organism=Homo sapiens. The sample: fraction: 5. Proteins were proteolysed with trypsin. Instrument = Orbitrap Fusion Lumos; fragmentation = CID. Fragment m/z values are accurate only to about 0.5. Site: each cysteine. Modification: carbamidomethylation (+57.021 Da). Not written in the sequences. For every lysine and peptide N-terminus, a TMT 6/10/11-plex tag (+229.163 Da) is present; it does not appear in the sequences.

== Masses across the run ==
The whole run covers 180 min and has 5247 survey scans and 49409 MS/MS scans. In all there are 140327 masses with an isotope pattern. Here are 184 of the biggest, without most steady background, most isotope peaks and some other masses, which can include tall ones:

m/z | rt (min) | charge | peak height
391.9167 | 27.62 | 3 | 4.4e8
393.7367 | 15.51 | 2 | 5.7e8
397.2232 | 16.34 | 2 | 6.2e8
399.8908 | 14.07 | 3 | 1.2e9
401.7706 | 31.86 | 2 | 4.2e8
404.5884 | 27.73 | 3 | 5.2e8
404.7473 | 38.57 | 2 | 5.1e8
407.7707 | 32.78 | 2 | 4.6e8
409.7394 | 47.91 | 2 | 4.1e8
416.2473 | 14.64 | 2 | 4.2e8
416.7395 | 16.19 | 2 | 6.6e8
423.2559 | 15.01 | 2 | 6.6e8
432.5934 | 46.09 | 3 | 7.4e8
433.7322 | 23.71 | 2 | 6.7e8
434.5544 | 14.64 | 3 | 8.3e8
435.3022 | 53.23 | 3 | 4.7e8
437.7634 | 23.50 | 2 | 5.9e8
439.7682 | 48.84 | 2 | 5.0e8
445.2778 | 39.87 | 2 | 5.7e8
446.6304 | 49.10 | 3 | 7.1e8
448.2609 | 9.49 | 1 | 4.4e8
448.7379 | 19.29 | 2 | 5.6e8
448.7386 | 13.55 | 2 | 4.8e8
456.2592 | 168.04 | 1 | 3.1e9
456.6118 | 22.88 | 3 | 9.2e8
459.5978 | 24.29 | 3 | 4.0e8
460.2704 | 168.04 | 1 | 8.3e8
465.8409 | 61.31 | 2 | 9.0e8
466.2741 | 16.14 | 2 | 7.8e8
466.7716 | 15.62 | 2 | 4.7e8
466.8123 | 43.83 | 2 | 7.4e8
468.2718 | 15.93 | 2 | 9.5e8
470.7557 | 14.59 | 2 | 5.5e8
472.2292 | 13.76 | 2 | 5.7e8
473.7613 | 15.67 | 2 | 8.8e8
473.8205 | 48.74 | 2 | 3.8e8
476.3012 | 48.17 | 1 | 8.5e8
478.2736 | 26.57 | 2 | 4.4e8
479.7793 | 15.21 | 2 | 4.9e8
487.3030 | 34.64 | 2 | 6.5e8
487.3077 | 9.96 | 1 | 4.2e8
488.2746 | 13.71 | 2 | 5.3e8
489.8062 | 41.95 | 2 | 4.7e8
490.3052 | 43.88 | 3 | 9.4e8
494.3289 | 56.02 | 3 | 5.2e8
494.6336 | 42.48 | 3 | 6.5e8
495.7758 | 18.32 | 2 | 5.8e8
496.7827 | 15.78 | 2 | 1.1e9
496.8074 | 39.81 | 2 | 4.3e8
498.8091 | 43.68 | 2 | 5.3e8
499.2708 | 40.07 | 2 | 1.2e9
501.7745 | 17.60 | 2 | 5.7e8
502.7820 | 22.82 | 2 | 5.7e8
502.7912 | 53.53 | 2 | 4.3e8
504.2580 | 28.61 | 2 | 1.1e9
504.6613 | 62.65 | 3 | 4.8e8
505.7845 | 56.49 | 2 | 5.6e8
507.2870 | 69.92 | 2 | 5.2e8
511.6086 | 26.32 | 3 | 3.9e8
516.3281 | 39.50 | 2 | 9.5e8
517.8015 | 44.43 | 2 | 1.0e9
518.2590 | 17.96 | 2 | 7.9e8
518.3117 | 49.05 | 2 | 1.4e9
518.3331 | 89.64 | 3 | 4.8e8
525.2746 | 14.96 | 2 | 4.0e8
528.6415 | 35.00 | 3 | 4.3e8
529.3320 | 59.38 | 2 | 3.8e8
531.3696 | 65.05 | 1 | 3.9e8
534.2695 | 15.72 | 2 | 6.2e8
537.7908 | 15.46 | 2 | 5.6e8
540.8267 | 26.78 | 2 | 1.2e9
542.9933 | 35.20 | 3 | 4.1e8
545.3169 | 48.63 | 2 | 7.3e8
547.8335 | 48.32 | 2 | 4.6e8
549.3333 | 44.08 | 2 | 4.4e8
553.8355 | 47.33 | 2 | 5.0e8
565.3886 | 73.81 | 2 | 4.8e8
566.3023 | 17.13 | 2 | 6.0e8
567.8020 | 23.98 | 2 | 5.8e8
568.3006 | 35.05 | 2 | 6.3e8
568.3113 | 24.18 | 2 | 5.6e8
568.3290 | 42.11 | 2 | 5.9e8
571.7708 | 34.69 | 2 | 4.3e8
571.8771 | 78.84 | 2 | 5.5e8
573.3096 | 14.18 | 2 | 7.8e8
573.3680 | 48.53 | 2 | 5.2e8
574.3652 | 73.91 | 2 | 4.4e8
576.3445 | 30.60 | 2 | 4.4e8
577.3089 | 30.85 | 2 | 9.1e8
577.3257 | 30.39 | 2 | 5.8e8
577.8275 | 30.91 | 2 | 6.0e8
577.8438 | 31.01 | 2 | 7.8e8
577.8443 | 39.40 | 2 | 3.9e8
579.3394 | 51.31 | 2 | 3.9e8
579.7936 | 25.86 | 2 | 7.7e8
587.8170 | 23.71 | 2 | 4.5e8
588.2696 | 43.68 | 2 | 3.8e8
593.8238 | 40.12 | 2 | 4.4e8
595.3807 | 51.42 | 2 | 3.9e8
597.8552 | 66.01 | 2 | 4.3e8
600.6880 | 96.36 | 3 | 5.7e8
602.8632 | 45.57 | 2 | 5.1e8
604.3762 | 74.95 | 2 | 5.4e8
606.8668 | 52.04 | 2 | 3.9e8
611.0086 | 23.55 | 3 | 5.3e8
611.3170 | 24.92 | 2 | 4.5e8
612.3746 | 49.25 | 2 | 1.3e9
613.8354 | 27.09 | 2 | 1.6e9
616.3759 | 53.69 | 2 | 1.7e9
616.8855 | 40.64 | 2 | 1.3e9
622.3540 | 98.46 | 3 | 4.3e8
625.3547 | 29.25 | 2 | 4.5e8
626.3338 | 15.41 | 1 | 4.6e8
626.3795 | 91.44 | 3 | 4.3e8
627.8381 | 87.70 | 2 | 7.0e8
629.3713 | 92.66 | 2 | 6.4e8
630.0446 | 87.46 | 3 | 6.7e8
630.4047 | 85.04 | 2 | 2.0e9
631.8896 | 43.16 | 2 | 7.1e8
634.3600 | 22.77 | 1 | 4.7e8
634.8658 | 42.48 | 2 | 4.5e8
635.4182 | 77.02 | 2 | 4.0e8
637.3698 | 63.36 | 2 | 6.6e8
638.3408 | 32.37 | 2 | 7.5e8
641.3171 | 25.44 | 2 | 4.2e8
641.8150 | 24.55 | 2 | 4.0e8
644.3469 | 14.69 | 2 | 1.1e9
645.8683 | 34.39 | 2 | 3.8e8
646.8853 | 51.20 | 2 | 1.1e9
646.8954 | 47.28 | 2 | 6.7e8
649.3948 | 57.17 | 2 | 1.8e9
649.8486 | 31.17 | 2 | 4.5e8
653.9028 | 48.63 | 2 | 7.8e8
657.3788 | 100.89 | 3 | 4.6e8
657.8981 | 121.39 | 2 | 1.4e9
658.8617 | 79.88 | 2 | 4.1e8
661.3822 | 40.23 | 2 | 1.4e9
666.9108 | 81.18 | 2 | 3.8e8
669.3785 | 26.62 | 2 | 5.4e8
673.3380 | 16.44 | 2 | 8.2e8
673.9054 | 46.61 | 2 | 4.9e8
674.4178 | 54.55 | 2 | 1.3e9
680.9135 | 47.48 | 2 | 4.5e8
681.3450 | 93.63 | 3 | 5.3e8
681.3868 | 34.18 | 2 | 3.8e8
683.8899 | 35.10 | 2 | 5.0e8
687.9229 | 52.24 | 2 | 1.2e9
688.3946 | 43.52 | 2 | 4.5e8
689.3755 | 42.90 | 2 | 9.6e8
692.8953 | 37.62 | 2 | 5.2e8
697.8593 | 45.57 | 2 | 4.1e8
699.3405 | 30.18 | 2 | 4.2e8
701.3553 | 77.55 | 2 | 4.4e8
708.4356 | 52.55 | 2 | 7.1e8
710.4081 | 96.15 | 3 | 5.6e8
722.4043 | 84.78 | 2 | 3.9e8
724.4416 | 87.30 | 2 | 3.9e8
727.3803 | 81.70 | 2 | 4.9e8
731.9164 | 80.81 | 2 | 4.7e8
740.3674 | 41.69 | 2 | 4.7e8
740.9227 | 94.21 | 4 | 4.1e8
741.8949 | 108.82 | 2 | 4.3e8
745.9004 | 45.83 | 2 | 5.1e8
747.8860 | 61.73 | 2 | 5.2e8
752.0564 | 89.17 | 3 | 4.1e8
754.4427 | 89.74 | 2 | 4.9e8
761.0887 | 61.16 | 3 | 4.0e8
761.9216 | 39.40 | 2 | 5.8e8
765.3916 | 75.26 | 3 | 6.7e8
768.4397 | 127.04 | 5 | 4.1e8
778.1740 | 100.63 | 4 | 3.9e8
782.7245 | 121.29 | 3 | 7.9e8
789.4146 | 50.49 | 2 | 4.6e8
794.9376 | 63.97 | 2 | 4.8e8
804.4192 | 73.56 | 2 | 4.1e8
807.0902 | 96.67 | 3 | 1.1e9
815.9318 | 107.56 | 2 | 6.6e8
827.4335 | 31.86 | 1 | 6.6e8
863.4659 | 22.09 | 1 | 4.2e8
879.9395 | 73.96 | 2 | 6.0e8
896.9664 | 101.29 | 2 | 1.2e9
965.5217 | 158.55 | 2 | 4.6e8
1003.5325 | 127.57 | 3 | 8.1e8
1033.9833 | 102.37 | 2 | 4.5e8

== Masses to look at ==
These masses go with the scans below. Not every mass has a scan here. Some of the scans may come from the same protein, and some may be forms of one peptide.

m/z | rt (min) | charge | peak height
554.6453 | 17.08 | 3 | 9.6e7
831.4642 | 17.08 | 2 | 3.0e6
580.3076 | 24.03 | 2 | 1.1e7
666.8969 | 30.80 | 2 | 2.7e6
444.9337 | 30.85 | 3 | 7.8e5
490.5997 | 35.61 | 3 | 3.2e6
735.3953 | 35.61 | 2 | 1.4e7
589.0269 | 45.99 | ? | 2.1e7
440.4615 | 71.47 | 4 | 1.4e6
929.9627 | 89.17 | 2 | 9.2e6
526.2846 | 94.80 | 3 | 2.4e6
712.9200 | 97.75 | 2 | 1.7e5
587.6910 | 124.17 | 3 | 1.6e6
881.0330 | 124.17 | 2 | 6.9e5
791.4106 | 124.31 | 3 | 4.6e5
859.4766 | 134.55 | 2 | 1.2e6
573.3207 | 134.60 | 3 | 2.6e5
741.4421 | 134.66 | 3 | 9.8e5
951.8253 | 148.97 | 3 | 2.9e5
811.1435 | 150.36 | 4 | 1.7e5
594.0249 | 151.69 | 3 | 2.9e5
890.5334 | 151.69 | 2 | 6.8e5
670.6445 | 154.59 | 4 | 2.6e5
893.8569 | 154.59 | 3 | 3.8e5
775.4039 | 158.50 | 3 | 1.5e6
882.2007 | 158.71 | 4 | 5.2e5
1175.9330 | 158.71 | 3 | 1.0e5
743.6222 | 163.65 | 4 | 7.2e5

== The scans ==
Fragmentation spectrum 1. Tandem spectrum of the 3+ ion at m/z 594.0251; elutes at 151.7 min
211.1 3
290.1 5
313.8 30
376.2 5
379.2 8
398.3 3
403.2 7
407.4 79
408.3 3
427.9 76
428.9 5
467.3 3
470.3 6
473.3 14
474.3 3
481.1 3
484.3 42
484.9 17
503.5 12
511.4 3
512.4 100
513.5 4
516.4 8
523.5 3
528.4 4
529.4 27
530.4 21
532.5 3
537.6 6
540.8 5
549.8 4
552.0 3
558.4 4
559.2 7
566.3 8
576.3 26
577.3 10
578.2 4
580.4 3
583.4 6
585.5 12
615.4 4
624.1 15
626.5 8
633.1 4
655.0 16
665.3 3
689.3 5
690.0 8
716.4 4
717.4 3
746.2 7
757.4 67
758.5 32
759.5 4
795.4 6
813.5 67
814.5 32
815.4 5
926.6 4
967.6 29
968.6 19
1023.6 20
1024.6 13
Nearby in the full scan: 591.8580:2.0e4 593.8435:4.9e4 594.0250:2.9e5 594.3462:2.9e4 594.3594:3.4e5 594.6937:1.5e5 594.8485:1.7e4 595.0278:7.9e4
Ion assignments: y2 = 290.1, y3 = 403.2, y4 = 516.4, y5 = 615.4, y6 = 716.4, y7 = 813.5, y7²⁺ = 407.4, y8 = 926.6, y9 = 1023.6, y9²⁺ = 512.4, b3 = 529.4, b4²⁺ = 313.8, b5 = 757.4, b5²⁺ = 379.2, b6²⁺ = 427.9, b7 = 967.6, b7²⁺ = 484.3, b9²⁺ = 583.4, y9-H2O²⁺ = 503.5, b3-H2O = 511.4, b10-H2O²⁺ = 624.1, y11²⁺ or b4 = 626.5, b5 iso1 = 758.5, y7 iso1 = 814.5, b7 iso1 = 968.6, y9 iso1 = 1024.6
Peptide call: LSVPMPLPTVLLDR - near certain

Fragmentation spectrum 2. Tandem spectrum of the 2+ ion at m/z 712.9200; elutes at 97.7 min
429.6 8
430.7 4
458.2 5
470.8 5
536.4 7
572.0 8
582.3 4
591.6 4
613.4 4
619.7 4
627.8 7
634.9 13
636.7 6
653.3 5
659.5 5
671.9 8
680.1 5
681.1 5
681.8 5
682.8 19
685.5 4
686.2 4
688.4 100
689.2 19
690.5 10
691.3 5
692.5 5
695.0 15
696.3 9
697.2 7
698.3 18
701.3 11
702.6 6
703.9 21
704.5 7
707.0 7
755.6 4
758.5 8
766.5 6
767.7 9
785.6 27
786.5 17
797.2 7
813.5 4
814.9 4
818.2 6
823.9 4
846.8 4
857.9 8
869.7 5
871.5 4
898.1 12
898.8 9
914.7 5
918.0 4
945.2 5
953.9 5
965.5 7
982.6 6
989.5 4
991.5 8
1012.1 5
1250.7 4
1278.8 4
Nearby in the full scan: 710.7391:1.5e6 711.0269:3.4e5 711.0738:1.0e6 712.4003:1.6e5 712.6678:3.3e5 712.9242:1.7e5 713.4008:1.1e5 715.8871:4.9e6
Ion assignments: no ion series assigned
Peptide call: unassigned

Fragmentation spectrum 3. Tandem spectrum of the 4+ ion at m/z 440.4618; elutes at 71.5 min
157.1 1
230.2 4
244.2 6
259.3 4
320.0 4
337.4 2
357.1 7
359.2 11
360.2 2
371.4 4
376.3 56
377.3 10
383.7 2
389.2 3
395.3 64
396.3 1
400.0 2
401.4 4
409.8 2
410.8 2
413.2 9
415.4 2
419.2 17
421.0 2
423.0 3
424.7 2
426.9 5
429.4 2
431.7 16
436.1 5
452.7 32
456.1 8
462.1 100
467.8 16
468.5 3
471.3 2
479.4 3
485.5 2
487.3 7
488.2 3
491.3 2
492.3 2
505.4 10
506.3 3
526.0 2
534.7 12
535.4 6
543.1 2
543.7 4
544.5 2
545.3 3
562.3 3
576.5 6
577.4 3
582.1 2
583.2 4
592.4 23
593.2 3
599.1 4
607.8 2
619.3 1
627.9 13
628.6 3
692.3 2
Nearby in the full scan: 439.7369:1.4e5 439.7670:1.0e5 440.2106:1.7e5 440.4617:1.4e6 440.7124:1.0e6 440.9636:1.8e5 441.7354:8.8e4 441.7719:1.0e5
Ion assignments: no ion series assigned
Peptide call: unassigned

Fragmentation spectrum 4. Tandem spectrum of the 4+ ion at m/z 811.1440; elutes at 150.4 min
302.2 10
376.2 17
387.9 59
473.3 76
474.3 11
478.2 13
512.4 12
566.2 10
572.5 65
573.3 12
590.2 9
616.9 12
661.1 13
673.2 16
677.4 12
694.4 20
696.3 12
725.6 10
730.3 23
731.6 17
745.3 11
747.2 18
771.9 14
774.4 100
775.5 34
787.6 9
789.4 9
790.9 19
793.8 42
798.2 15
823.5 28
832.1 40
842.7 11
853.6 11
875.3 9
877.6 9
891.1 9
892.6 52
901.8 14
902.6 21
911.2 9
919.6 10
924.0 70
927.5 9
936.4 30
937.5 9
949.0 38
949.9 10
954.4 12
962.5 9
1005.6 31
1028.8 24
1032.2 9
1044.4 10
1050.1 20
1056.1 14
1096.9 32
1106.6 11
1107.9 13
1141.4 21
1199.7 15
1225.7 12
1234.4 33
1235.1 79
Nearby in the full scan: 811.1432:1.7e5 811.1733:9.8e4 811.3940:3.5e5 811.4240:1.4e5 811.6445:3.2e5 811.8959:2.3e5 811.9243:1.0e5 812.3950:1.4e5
Ion assignments: y1 = 376.2, y2 = 473.3, y4 = 677.4, y5 = 774.4, y5²⁺ = 387.9, y7 = 902.6, y9²⁺ = 572.5, y13²⁺ = 790.9, b7 = 954.4, b13²⁺ = 832.1, b14²⁺ = 875.3, b15²⁺ = 911.2, b17²⁺ = 1050.1, b18²⁺ = 1106.6, b21²⁺ = 1234.4, b7-H2O = 936.4, b21-H2O²⁺ = 1225.7, y2 iso1 = 474.3, y5 iso1 = 775.5, b7-H2O iso1 = 937.5
Peptide call: ACDGGYTSSCFNLSAMFLQGAPGFPK - very likely

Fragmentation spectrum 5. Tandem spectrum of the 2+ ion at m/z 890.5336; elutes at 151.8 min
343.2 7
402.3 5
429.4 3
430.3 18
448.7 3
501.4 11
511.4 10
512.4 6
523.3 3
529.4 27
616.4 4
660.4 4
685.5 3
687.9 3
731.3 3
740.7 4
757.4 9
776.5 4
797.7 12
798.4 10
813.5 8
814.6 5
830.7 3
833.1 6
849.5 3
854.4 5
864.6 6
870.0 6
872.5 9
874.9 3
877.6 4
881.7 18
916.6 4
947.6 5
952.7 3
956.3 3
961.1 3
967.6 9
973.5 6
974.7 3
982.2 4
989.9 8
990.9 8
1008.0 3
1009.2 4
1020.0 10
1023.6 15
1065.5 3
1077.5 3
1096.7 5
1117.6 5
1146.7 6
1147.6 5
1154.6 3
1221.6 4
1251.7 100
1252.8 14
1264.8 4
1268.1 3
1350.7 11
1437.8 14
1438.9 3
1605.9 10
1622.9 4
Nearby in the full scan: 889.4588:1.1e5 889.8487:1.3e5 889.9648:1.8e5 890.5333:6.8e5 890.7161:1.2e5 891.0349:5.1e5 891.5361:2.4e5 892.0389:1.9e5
Same neutral mass as scan 1, in a different charge state and at about the same time. Shared peaks include scan 1's b3, b5, b7, y7 and y9.
Ion assignments: y7 = 813.5, y9 = 1023.6, y10 = 1154.6, y11 = 1251.7, y12 = 1350.7, y13 = 1437.8, b1 = 343.2, b2 = 430.3, b3 = 529.4, b5 = 757.4, b6 = 854.4, b7 = 967.6, b10 = 1264.8, b13 = 1605.9, b3-H2O = 511.4, a2 = 402.3, a3 = 501.4, p-H2O²⁺ = 881.7, y7 iso1 = 814.6, y11 iso1 = 1252.8, y13 iso1 = 1438.9
Peptide call: LSVPMPLPTVLLDR - near certain

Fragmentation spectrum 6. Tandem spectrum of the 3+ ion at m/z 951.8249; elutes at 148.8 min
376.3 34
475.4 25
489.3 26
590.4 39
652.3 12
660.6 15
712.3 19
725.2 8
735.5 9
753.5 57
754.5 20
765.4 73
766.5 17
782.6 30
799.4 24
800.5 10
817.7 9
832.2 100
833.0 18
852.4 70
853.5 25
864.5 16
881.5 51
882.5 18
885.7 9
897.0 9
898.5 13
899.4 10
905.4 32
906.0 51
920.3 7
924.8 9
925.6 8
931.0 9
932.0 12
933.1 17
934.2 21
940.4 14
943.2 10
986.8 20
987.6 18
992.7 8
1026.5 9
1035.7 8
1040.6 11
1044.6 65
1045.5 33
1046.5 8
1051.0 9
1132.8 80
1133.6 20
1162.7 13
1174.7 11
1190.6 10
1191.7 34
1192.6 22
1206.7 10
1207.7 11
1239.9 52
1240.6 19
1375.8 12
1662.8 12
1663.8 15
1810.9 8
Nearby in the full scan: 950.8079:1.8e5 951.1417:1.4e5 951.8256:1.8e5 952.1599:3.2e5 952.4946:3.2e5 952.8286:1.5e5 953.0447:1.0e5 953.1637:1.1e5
Ion assignments: y1 = 376.3, y2 = 475.4, y3 = 590.4, y4 = 753.5, y5 = 881.5, y6 = 1044.6, y7 = 1191.7, b3 = 489.3, b4 = 652.3, b5 = 765.4, b6 = 852.4, b9 = 1206.7, b10²⁺ = 660.6, b11²⁺ = 725.2, b12²⁺ = 782.6, b13 = 1662.8, b13²⁺ = 832.2, b14²⁺ = 905.4, b16²⁺ = 1051.0, b17²⁺ = 1132.8, b18²⁺ = 1190.6, b19²⁺ = 1239.9, y5-NH3 = 864.5, y6-H2O = 1026.5, y14-H2O²⁺ = 992.7, y4 iso1 = 754.5, b5 iso1 = 766.5, b6 iso1 = 853.5, y5 iso1 = 882.5, y6 iso1 = 1045.5, y7 iso1 = 1192.6, b13 iso1 = 1663.8
Peptide call: STAYLSPQELEDVFYQYDVK - near certain

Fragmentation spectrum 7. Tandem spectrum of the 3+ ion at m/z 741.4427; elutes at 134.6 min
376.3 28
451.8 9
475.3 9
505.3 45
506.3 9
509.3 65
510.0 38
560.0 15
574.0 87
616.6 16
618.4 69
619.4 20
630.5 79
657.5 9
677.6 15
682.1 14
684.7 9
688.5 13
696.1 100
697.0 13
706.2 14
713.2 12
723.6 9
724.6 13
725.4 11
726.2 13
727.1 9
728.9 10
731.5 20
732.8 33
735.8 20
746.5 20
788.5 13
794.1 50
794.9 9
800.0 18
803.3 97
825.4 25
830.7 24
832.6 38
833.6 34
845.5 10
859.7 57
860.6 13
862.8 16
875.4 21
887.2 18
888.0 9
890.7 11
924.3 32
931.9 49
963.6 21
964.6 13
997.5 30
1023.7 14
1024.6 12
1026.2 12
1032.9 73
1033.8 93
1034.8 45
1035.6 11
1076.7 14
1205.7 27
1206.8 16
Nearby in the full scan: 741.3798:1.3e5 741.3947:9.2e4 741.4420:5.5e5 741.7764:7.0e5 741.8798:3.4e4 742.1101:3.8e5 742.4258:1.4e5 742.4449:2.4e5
Ion assignments: y1 = 376.3, y2 = 505.3, y3 = 618.4, y4 = 731.5, y5 = 832.6, y6 = 963.6, y7 = 1076.7, y8 = 1205.7, y12²⁺ = 931.9, b4²⁺ = 451.8, b5²⁺ = 509.3, b6²⁺ = 574.0, b7²⁺ = 630.5, b8²⁺ = 696.1, b9²⁺ = 746.5, b10²⁺ = 803.3, b11²⁺ = 859.7, b12²⁺ = 924.3, b10-H2O²⁺ = 794.1, p-H2O³⁺ = 735.8, y2 iso1 = 506.3, y3 iso1 = 619.4, y6 iso1 = 964.6, y8 iso1 = 1206.8
Peptide call: MLAKDELMTILEK - near certain

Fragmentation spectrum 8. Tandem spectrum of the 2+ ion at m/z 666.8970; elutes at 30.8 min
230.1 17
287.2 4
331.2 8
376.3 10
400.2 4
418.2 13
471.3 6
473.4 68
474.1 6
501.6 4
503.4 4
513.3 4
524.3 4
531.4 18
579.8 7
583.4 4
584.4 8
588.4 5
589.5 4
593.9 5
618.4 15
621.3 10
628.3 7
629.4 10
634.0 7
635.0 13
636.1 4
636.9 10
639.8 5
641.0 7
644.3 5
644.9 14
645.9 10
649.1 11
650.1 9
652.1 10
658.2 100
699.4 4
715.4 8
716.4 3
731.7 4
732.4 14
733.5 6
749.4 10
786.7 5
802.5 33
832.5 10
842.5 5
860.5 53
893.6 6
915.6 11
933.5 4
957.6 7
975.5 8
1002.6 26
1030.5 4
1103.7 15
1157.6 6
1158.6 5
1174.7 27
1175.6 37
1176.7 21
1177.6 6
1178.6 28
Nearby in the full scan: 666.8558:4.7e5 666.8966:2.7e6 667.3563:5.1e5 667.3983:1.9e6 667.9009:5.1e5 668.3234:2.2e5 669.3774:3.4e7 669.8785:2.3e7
Ion assignments: y1 = 376.3, y2 = 473.4, y5 = 802.5, y6 = 915.6, y7 = 1002.6, b1 = 331.2, b2 = 418.2, b3 = 531.4, b4 = 618.4, b5 = 732.4, b6 = 860.5, b7 = 957.6, y3-H2O = 583.4, y3-NH3 = 584.4, b2-H2O = 400.2, b3-H2O = 513.3, b6-H2O = 842.5, a3 = 503.4, a6 = 832.5, p-H2O²⁺ = 658.2, b5 iso1 = 733.5
Peptide call: TSLSNQPK - near certain

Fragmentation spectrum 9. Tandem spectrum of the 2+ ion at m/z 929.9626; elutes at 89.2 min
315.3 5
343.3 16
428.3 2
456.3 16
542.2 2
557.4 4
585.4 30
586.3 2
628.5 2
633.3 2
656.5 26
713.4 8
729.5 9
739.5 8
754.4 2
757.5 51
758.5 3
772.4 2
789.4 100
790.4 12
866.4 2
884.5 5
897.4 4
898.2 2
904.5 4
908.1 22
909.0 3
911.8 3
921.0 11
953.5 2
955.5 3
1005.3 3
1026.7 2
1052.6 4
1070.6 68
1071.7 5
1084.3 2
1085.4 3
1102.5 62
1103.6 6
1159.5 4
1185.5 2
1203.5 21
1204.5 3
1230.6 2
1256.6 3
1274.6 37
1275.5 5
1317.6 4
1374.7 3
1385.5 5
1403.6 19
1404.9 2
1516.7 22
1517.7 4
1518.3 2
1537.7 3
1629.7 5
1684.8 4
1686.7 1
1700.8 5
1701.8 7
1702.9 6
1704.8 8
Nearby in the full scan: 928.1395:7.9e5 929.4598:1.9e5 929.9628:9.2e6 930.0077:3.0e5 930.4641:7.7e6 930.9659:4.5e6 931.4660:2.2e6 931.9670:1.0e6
Ion assignments: y6 = 789.4, y7 = 904.5, y8 = 1005.3, y9 = 1102.5, y10 = 1203.5, y11 = 1274.6, y12 = 1403.6, y13 = 1516.7, b1 = 343.3, b2 = 456.3, b3 = 585.4, b4 = 656.5, b5 = 757.5, b7 = 955.5, b8 = 1070.6, b10 = 1317.6, b11 = 1374.7, b12 = 1537.7, b13 = 1684.8, y6-NH3 = 772.4, y9-NH3 = 1085.4, y10-H2O = 1185.5, y11-H2O = 1256.6, y12-H2O = 1385.5, b5-H2O = 739.5, b8-H2O = 1052.6, a1 = 315.3, a2 = 428.3, a3 = 557.4, a4 = 628.5, a5 = 729.5, p-H2O²⁺ = 921.0, b3 iso1 = 586.3, b5 iso1 = 758.5, y6 iso1 = 790.4, b8 iso1 = 1071.7, y9 iso1 = 1103.6, y10 iso1 = 1204.5, y11 iso1 = 1275.5, y13 iso1 = 1517.7
Peptide call: LLEATPTDSCGYFR - near certain

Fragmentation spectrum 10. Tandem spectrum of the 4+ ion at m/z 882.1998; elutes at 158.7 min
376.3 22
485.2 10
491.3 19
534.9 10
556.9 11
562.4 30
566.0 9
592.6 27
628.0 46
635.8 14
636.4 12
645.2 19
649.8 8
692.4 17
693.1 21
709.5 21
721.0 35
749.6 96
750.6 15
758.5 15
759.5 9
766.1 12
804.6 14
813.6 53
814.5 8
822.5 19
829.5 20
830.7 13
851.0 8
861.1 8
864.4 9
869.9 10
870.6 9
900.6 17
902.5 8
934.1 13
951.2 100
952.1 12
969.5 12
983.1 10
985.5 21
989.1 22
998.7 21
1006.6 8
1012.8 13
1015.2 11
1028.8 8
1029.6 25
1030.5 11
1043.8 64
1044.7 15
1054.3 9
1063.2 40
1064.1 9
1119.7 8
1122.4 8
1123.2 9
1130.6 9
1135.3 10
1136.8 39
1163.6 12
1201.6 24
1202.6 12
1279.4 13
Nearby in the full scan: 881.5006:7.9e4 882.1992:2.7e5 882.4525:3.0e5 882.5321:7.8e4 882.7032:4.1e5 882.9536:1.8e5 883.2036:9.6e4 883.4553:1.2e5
Ion assignments: y1 = 376.3, y2 = 491.3, y3 = 562.4, y4 = 709.5, y5 = 822.5, y6 = 969.5, y6²⁺ = 485.2, y7²⁺ = 534.9, y9²⁺ = 628.0, y10²⁺ = 721.0, y11²⁺ = 749.6, y12²⁺ = 813.6, y13²⁺ = 869.9, y14²⁺ = 934.1, y15²⁺ = 998.7, y16²⁺ = 1063.2, y17²⁺ = 1119.7, b5 = 758.5, b6 = 829.5, b7 = 900.6, b8 = 1029.6, b9 = 1130.6, b10 = 1201.6, b16²⁺ = 951.2, b17²⁺ = 1015.2, b18²⁺ = 1043.8, b19²⁺ = 1136.8, b22²⁺ = 1279.4, y4-NH3 = 692.4, y13-H2O²⁺ = 861.1, b5 iso1 = 759.5, b8 iso1 = 1030.5, b10 iso1 = 1202.6
Peptide call: STNLLAAETASLEEQLQGWGEVM[Oxidation]LM[Oxidation]ADK - near certain

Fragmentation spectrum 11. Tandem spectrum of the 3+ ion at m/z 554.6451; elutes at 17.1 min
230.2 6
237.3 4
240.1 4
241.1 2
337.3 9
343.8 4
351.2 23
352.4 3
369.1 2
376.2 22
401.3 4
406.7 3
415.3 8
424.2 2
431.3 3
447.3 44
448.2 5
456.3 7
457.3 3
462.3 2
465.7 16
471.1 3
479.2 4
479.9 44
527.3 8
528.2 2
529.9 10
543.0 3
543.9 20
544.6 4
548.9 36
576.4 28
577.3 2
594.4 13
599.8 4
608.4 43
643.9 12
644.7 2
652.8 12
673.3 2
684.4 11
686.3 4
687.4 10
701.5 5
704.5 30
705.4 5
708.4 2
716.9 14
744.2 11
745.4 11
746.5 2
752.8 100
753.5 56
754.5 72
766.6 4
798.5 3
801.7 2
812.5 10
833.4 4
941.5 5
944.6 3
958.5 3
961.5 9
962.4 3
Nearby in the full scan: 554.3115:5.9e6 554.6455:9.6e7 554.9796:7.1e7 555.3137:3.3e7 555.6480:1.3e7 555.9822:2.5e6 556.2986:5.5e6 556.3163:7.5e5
Ion assignments: y1 = 376.2, y2 = 447.3, y3 = 576.4, y4 = 704.5, y5 = 833.4, y6 = 961.5, b4 = 701.5, b4²⁺ = 351.2, b5²⁺ = 415.3, b6 = 958.5, b6²⁺ = 479.9, b7²⁺ = 543.9, b8²⁺ = 608.4, b9²⁺ = 643.9, y4-NH3 = 687.4, b2-NH3 = 456.3, b4-NH3 = 684.4, b5-NH3 = 812.5, b6-NH3 = 941.5, p-H2O³⁺ = 548.9, y2 iso1 = 448.2, b2-NH3 iso1 = 457.3, y3 iso1 = 577.3, y4 iso1 = 705.4, y6 iso1 = 962.4
Peptide call: SRVEQEQEAK - near certain

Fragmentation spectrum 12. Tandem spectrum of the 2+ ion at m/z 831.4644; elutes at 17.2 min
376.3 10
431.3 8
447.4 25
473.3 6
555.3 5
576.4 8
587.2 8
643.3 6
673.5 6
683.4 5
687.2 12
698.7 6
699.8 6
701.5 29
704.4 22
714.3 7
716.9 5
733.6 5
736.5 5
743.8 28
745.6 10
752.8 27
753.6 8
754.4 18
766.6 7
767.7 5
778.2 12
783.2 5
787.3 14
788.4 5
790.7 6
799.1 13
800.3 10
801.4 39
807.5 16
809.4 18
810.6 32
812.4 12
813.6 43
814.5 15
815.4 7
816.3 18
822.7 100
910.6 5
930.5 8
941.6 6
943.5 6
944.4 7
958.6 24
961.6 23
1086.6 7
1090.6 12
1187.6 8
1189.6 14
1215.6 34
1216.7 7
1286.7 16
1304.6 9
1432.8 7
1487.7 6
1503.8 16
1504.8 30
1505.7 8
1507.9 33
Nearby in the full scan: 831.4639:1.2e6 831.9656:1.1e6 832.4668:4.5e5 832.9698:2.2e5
The same neutral mass as scan 11, in a different charge state and at about the same time. The peaks in common include scan 11's b4, b6, y1, y2, y3, y4 and y6.
Ion assignments: y1 = 376.3, y2 = 447.4, y3 = 576.4, y4 = 704.4, y6 = 961.6, y7 = 1090.6, y8 = 1189.6, b2 = 473.3, b4 = 701.5, b6 = 958.6, b7 = 1086.6, b8 = 1215.6, b9 = 1286.7, y6-H2O = 943.5, b3-NH3 = 555.3, b4-H2O = 683.4, b5-NH3 = 812.4, b6-NH3 = 941.6, a6 = 930.5, p-H2O²⁺ = 822.7, b8 iso1 = 1216.7
Peptide call: SRVEQEQEAK - near certain

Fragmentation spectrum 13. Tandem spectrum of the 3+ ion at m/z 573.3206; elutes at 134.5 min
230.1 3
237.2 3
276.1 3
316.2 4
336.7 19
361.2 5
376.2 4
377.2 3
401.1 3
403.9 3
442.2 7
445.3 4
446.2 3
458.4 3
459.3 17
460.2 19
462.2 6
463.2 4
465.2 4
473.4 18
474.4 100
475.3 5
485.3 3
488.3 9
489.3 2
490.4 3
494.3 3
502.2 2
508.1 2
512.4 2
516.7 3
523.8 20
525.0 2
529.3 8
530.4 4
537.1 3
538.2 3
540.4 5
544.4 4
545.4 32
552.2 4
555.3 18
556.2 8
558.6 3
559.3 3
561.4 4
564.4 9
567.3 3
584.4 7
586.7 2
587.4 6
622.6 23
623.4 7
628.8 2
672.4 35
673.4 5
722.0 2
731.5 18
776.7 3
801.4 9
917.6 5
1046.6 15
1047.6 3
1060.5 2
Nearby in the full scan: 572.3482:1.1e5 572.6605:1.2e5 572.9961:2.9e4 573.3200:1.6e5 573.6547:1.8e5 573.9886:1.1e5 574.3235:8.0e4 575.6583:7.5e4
Ion assignments: y2 = 276.1, y4 = 462.2, y6 = 672.4, y6²⁺ = 336.7, y7 = 801.4, y8²⁺ = 494.3, b3 = 584.4, b4 = 731.5, b5 = 917.6, b5²⁺ = 459.3, b6 = 1046.6, b6²⁺ = 523.8, b10²⁺ = 722.0, y6 iso1 = 673.4, b6 iso1 = 1047.6
Peptide call: LLQFWEPLGETR - near certain

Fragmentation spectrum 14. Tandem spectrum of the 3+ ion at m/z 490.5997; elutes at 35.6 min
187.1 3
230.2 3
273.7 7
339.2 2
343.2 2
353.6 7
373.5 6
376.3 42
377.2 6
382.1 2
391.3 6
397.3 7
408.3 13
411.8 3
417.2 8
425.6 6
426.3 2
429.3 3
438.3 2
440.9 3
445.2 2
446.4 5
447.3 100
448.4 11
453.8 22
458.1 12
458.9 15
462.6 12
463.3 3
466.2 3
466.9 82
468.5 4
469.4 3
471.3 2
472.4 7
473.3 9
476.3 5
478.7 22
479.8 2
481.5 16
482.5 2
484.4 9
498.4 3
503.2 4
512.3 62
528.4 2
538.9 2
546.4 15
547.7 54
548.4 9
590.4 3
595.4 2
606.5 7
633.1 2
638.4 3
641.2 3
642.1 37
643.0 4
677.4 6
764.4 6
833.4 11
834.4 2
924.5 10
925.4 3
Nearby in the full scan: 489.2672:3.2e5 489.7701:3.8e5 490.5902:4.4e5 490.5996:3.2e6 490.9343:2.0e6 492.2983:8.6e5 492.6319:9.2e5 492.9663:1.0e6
Ion assignments: y1 = 376.3, y2 = 447.3, y3 = 546.4, y3²⁺ = 273.7, y5²⁺ = 397.3, y6²⁺ = 440.9, b3 = 590.4, b4 = 677.4, b5 = 764.4, b6 = 924.5, b6²⁺ = 462.6, b7²⁺ = 512.3, b8²⁺ = 547.7, y3-H2O = 528.4, b6-H2O²⁺ = 453.8, y1 iso1 = 377.2, y2 iso1 = 448.4, b6 iso1 = 925.4
Peptide call: TQMSSCVAK - near certain

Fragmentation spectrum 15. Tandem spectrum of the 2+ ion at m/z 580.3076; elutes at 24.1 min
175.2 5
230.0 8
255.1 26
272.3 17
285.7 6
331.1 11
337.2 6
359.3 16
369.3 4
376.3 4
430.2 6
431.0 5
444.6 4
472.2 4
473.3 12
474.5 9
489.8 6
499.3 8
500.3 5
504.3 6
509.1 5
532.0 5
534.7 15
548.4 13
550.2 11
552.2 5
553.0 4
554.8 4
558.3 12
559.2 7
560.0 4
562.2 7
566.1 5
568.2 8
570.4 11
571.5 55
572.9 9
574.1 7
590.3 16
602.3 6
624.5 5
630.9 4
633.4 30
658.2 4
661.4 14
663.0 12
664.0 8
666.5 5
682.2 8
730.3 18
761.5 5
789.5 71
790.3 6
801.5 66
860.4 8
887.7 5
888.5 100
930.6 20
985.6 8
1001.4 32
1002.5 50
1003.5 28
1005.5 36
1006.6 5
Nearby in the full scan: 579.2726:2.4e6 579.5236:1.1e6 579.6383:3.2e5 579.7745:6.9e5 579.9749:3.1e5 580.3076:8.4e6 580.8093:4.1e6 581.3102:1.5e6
Ion assignments: y1 = 175.2, y2 = 272.3, y4 = 499.3, y5 = 570.4, y6 = 730.3, y7 = 801.5, b1 = 359.3, b2 = 430.2, b3 = 590.3, b4 = 661.4, b5 = 789.5, b6 = 888.5, b7 = 985.6, a4 = 633.4, p-H2O²⁺ = 571.5, b5 iso1 = 790.3
Peptide call: EACAQVPR - near certain

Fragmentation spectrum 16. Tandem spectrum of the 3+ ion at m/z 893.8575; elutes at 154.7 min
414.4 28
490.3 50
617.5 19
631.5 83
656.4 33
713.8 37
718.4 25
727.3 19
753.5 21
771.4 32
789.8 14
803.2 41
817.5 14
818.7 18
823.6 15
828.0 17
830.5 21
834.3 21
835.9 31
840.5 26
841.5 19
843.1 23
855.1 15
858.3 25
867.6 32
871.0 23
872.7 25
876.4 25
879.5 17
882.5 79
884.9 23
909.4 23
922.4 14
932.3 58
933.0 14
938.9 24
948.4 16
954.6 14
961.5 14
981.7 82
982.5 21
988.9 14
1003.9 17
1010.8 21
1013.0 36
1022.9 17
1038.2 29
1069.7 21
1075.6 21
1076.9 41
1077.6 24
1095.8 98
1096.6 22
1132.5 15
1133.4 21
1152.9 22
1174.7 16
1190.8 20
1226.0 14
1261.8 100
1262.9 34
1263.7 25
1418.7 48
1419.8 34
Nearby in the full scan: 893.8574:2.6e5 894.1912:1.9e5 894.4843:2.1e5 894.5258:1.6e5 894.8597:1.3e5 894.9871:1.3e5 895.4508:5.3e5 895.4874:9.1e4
Ion assignments: y2 = 490.3, y4 = 718.4, y5 = 817.5, y7 = 1075.6, y8 = 1174.7, y10 = 1418.7, y13²⁺ = 1013.0, y14²⁺ = 1076.9, b2 = 414.4, b4 = 656.4, b7 = 1261.8, b7²⁺ = 631.5, b9²⁺ = 753.5, b10²⁺ = 803.2, b11²⁺ = 867.6, b12²⁺ = 932.3, b13²⁺ = 981.7, b14²⁺ = 1038.2, b15²⁺ = 1095.8, b16²⁺ = 1152.9, b7 iso1 = 1262.9, y10 iso1 = 1419.8
Peptide call: ALIEFTKPFVEEVIDNK - near certain

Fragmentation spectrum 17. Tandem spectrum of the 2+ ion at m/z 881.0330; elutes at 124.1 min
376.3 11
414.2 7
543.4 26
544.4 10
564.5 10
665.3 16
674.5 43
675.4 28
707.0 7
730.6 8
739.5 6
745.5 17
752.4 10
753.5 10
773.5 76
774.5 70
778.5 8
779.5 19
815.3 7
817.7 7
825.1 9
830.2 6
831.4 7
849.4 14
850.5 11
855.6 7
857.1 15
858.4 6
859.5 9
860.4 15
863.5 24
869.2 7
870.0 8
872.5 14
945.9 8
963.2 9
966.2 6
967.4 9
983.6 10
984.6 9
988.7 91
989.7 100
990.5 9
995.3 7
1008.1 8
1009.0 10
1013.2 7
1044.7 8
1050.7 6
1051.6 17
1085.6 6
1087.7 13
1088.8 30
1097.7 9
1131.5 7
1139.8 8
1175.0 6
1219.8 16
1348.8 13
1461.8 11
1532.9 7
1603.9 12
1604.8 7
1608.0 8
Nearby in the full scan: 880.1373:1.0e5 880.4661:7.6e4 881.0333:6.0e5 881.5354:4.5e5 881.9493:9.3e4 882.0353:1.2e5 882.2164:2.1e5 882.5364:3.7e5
Ion assignments: y1 = 376.3, y3 = 564.5, y5 = 778.5, y7 = 988.7, y8 = 1087.7, b2 = 414.2, b3 = 543.4, b5 = 773.5, b7 = 983.6, a5 = 745.5, b4 or y10²⁺ = 674.5
Peptide call: ALEMVPLLTSTK - near certain

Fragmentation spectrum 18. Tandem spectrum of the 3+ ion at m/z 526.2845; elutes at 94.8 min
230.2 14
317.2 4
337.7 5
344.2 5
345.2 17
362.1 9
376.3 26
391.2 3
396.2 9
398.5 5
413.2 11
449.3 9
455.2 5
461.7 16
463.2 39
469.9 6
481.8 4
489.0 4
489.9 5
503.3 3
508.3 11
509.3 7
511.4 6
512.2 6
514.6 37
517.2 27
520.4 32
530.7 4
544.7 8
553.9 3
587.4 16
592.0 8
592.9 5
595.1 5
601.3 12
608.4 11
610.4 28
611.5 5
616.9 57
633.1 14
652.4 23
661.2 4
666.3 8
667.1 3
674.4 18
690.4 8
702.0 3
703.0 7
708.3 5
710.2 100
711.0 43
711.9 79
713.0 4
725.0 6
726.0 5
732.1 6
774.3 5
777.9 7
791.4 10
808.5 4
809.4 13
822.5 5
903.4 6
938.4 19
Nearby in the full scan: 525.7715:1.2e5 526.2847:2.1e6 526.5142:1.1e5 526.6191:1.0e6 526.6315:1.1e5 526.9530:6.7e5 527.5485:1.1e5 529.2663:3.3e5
Ion assignments: no ion series assigned
Peptide call: not identified

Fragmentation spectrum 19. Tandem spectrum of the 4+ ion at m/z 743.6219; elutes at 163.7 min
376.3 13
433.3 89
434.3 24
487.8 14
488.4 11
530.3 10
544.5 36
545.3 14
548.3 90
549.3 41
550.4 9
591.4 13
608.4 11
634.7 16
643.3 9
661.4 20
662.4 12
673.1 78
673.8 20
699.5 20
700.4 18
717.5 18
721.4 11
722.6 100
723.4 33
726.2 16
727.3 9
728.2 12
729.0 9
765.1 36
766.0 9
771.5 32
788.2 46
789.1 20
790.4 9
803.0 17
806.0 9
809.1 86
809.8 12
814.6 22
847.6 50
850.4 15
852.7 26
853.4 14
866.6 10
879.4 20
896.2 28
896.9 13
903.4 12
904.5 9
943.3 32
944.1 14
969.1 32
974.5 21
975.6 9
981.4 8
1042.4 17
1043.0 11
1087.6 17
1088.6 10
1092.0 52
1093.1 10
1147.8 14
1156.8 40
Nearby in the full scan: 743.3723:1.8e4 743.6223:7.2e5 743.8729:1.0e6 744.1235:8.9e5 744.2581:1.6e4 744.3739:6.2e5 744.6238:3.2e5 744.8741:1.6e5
Ion assignments: y1 = 376.3, y2 = 433.3, y3 = 548.3, y4 = 661.4, y5 = 790.4, y8²⁺ = 591.4, y11²⁺ = 765.1, y12²⁺ = 814.6, y14²⁺ = 943.3, b4 = 717.5, b6 = 903.4, b7 = 974.5, b8 = 1087.6, b11²⁺ = 722.6, b12²⁺ = 788.2, b13²⁺ = 852.7, b14²⁺ = 896.2, y3-H2O = 530.3, y10²⁺ or b4-H2O = 699.5, y2 iso1 = 434.3, y3 iso1 = 549.3, b6 iso1 = 904.5, b7 iso1 = 975.6, b8 iso1 = 1088.6
Peptide call: LCDVGEAIQEVMESYEVEIDGK - near certain

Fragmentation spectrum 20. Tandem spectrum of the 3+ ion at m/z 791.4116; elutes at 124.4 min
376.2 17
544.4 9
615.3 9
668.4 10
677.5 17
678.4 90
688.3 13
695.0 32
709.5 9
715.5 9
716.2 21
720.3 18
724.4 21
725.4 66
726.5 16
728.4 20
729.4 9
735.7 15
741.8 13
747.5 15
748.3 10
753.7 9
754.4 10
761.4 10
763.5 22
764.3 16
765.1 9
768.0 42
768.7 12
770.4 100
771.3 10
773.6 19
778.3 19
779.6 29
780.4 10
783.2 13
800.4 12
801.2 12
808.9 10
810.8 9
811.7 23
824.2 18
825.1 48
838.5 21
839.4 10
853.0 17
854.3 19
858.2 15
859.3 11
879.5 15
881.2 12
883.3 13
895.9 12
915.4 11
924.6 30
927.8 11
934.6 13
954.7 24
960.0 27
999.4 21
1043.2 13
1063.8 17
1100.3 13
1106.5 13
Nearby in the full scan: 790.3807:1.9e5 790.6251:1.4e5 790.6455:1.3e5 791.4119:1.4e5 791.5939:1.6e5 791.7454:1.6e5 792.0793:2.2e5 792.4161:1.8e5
Ion assignments: y1 = 376.2, y3 = 668.4, y4 = 725.4, y5 = 838.5, y7 = 1106.5, y12²⁺ = 879.5, b4 = 615.3, b5 = 728.4, b11²⁺ = 768.0, b13²⁺ = 853.0, b14²⁺ = 934.6, y4 iso1 = 726.5, b5 iso1 = 729.4, y5 iso1 = 839.4
Peptide call: AQDALPFFM[Oxidation]MHLGYEK - likely; alternatively AQDALPFFMM[Oxidation]HLGYEK - long shot
Too few site-determining ions to place the modification firmly.

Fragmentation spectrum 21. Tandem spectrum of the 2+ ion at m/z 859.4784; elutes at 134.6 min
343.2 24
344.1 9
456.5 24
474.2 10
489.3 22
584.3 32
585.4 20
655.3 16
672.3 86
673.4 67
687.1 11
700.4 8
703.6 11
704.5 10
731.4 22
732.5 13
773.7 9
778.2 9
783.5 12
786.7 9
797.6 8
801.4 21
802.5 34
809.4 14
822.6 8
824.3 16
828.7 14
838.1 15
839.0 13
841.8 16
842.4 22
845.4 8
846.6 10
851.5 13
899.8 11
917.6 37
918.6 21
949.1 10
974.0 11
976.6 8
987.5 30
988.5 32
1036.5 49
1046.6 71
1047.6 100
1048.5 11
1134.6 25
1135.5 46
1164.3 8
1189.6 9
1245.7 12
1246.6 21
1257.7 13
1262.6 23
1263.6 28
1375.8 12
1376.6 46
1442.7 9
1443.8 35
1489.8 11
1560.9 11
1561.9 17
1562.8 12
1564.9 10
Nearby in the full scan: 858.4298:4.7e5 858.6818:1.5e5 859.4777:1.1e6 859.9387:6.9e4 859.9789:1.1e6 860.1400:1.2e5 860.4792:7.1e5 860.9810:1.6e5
Same neutral mass as scan 13, in a different charge state and at about the same time. The peaks in common include that scan's b3, b4, b5, b6, y6 and y7.
Ion assignments: y6 = 672.3, y7 = 801.4, y8 = 987.5, y9 = 1134.6, y10 = 1262.6, y11 = 1375.8, b1 = 343.2, b3 = 584.3, b4 = 731.4, b5 = 917.6, b6 = 1046.6, b10 = 1442.7, y6-NH3 = 655.3, b4 iso1 = 732.5, b5 iso1 = 918.6
Peptide call: LLQFWEPLGETR - near certain

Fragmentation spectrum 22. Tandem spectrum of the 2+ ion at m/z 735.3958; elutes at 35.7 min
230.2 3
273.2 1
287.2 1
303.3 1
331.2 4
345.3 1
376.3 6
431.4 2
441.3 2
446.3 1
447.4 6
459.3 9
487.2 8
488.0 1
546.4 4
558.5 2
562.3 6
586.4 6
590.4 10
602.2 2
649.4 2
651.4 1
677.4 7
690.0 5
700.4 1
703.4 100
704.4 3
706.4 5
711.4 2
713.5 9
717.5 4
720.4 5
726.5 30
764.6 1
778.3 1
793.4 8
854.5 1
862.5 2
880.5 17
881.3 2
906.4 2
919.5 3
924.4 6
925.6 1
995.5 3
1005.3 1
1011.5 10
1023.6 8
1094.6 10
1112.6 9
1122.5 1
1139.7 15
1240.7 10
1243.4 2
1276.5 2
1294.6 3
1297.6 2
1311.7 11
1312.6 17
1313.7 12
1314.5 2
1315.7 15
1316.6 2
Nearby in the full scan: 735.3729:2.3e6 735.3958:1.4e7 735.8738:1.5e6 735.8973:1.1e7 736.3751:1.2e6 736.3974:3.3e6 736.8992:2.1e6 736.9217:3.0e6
Same neutral mass as scan 14, at another charge and at about the same time. Shared peaks include that scan's b3, b4, b6, y1, y2 and y3.
Ion assignments: y1 = 376.3, y2 = 447.4, y3 = 546.4, y4 = 706.4, y5 = 793.4, y6 = 880.5, y7 = 1011.5, y8 = 1139.7, b1 = 331.2, b2 = 459.3, b3 = 590.4, b4 = 677.4, b6 = 924.4, b7 = 1023.6, b8 = 1094.6, a2 = 431.4, a3 = 562.3, a7 = 995.5, p-H2O²⁺ = 726.5, b6 iso1 = 925.6
Peptide call: TQMSSCVAK - near certain

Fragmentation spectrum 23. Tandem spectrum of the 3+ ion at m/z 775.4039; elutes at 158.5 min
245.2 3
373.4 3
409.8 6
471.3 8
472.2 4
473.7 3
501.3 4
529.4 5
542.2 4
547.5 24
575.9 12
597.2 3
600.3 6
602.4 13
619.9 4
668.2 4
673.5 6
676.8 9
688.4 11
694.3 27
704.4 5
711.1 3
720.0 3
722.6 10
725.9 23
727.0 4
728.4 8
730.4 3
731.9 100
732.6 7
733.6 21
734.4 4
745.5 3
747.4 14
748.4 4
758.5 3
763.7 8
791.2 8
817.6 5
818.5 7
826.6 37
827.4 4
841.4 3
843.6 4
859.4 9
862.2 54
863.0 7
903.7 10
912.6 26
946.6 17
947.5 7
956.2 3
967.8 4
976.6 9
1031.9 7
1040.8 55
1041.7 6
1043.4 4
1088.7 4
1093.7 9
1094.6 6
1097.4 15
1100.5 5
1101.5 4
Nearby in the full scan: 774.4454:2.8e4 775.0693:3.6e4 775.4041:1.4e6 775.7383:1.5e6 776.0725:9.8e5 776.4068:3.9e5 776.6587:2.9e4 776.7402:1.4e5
Ion assignments: y2 = 245.2, y3 = 373.4, y4 = 501.3, y5 = 602.4, y6 = 673.5, y8 = 859.4, b3 = 529.4, b4 = 600.3, b5 = 747.4, b6 = 818.5, b7 = 946.6, b8 = 1093.7, b8²⁺ = 547.5, b9²⁺ = 575.9, b11²⁺ = 676.8, b12²⁺ = 733.6, b13²⁺ = 791.2, b14²⁺ = 826.6, b15²⁺ = 862.2, b16²⁺ = 912.6, b17²⁺ = 976.6, b18²⁺ = 1040.8, b19²⁺ = 1097.4, y8-H2O = 841.4, b16-H2O²⁺ = 903.7, b5 iso1 = 748.4, b7 iso1 = 947.5, b8 iso1 = 1094.6
Peptide call: EVAAFAQFGSDLDAATQQLL - very likely

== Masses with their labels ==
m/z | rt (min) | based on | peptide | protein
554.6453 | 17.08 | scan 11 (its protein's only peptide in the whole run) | SRVEQEQEAK | RANBP3 (rests on one peptide)
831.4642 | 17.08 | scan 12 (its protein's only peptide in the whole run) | SRVEQEQEAK | RANBP3 (rests on one peptide)
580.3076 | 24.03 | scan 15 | EACAQVPR | MAP3K6
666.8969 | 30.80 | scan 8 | TSLSNQPK | PMS1
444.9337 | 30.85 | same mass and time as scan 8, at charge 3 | TSLSNQPK | PMS1
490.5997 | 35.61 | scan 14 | TQMSSCVAK | CKAP5
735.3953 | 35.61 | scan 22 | TQMSSCVAK | CKAP5
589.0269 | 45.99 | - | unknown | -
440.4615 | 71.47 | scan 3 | unknown | -
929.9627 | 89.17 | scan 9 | LLEATPTDSCGYFR | MAP3K6
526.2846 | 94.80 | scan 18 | unknown | -
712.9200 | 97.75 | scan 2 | unknown | -
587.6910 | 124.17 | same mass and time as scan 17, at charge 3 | ALEMVPLLTSTK | KNTC1
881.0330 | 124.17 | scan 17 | ALEMVPLLTSTK | KNTC1
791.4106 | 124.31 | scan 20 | AQDALPFFM[Oxidation]MHLGYEK (site uncertain) | CKAP5
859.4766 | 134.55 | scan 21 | LLQFWEPLGETR | XYLT2
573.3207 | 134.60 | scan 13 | LLQFWEPLGETR | XYLT2
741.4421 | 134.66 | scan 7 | MLAKDELMTILEK | ORC3
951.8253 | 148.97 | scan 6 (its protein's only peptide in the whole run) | STAYLSPQELEDVFYQYDVK | MLKL (rests on one peptide)
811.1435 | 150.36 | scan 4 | ACDGGYTSSCFNLSAMFLQGAPGFPK | COA7
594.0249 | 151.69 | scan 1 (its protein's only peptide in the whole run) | LSVPMPLPTVLLDR | DMXL2 (rests on one peptide)
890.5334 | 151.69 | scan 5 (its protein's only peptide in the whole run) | LSVPMPLPTVLLDR | DMXL2 (rests on one peptide)
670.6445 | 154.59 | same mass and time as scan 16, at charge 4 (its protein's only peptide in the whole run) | ALIEFTKPFVEEVIDNK | GLMN (rests on one peptide)
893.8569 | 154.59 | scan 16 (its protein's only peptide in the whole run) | ALIEFTKPFVEEVIDNK | GLMN (rests on one peptide)
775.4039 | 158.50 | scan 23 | EVAAFAQFGSDLDAATQQLL | ATP5F1A
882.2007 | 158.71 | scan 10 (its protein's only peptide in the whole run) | STNLLAAETASLEEQLQGWGEVM[Oxidation]LM[Oxidation]ADK | ARL6IP1 (rests on one peptide)
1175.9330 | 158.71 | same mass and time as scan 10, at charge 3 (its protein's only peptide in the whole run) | STNLLAAETASLEEQLQGWGEVM[Oxidation]LM[Oxidation]ADK | ARL6IP1 (rests on one peptide)
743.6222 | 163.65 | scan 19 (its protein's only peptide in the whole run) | LCDVGEAIQEVMESYEVEIDGK | METAP2 (rests on one peptide)

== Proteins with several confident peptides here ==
- Scans 9 and 15: 2 peptides of Mitogen-activated protein kinase kinase kinase 6 (MAP3K6, O95382). These scans cover residues 77-84 and 223-236 of its 1288 residues.
- Scans 14, 20 and 22: 2 peptides of Cytoskeleton-associated protein 5 (CKAP5, Q14008). These scans cover residues 1038-1053 and 1198-1206 of its 2032 residues.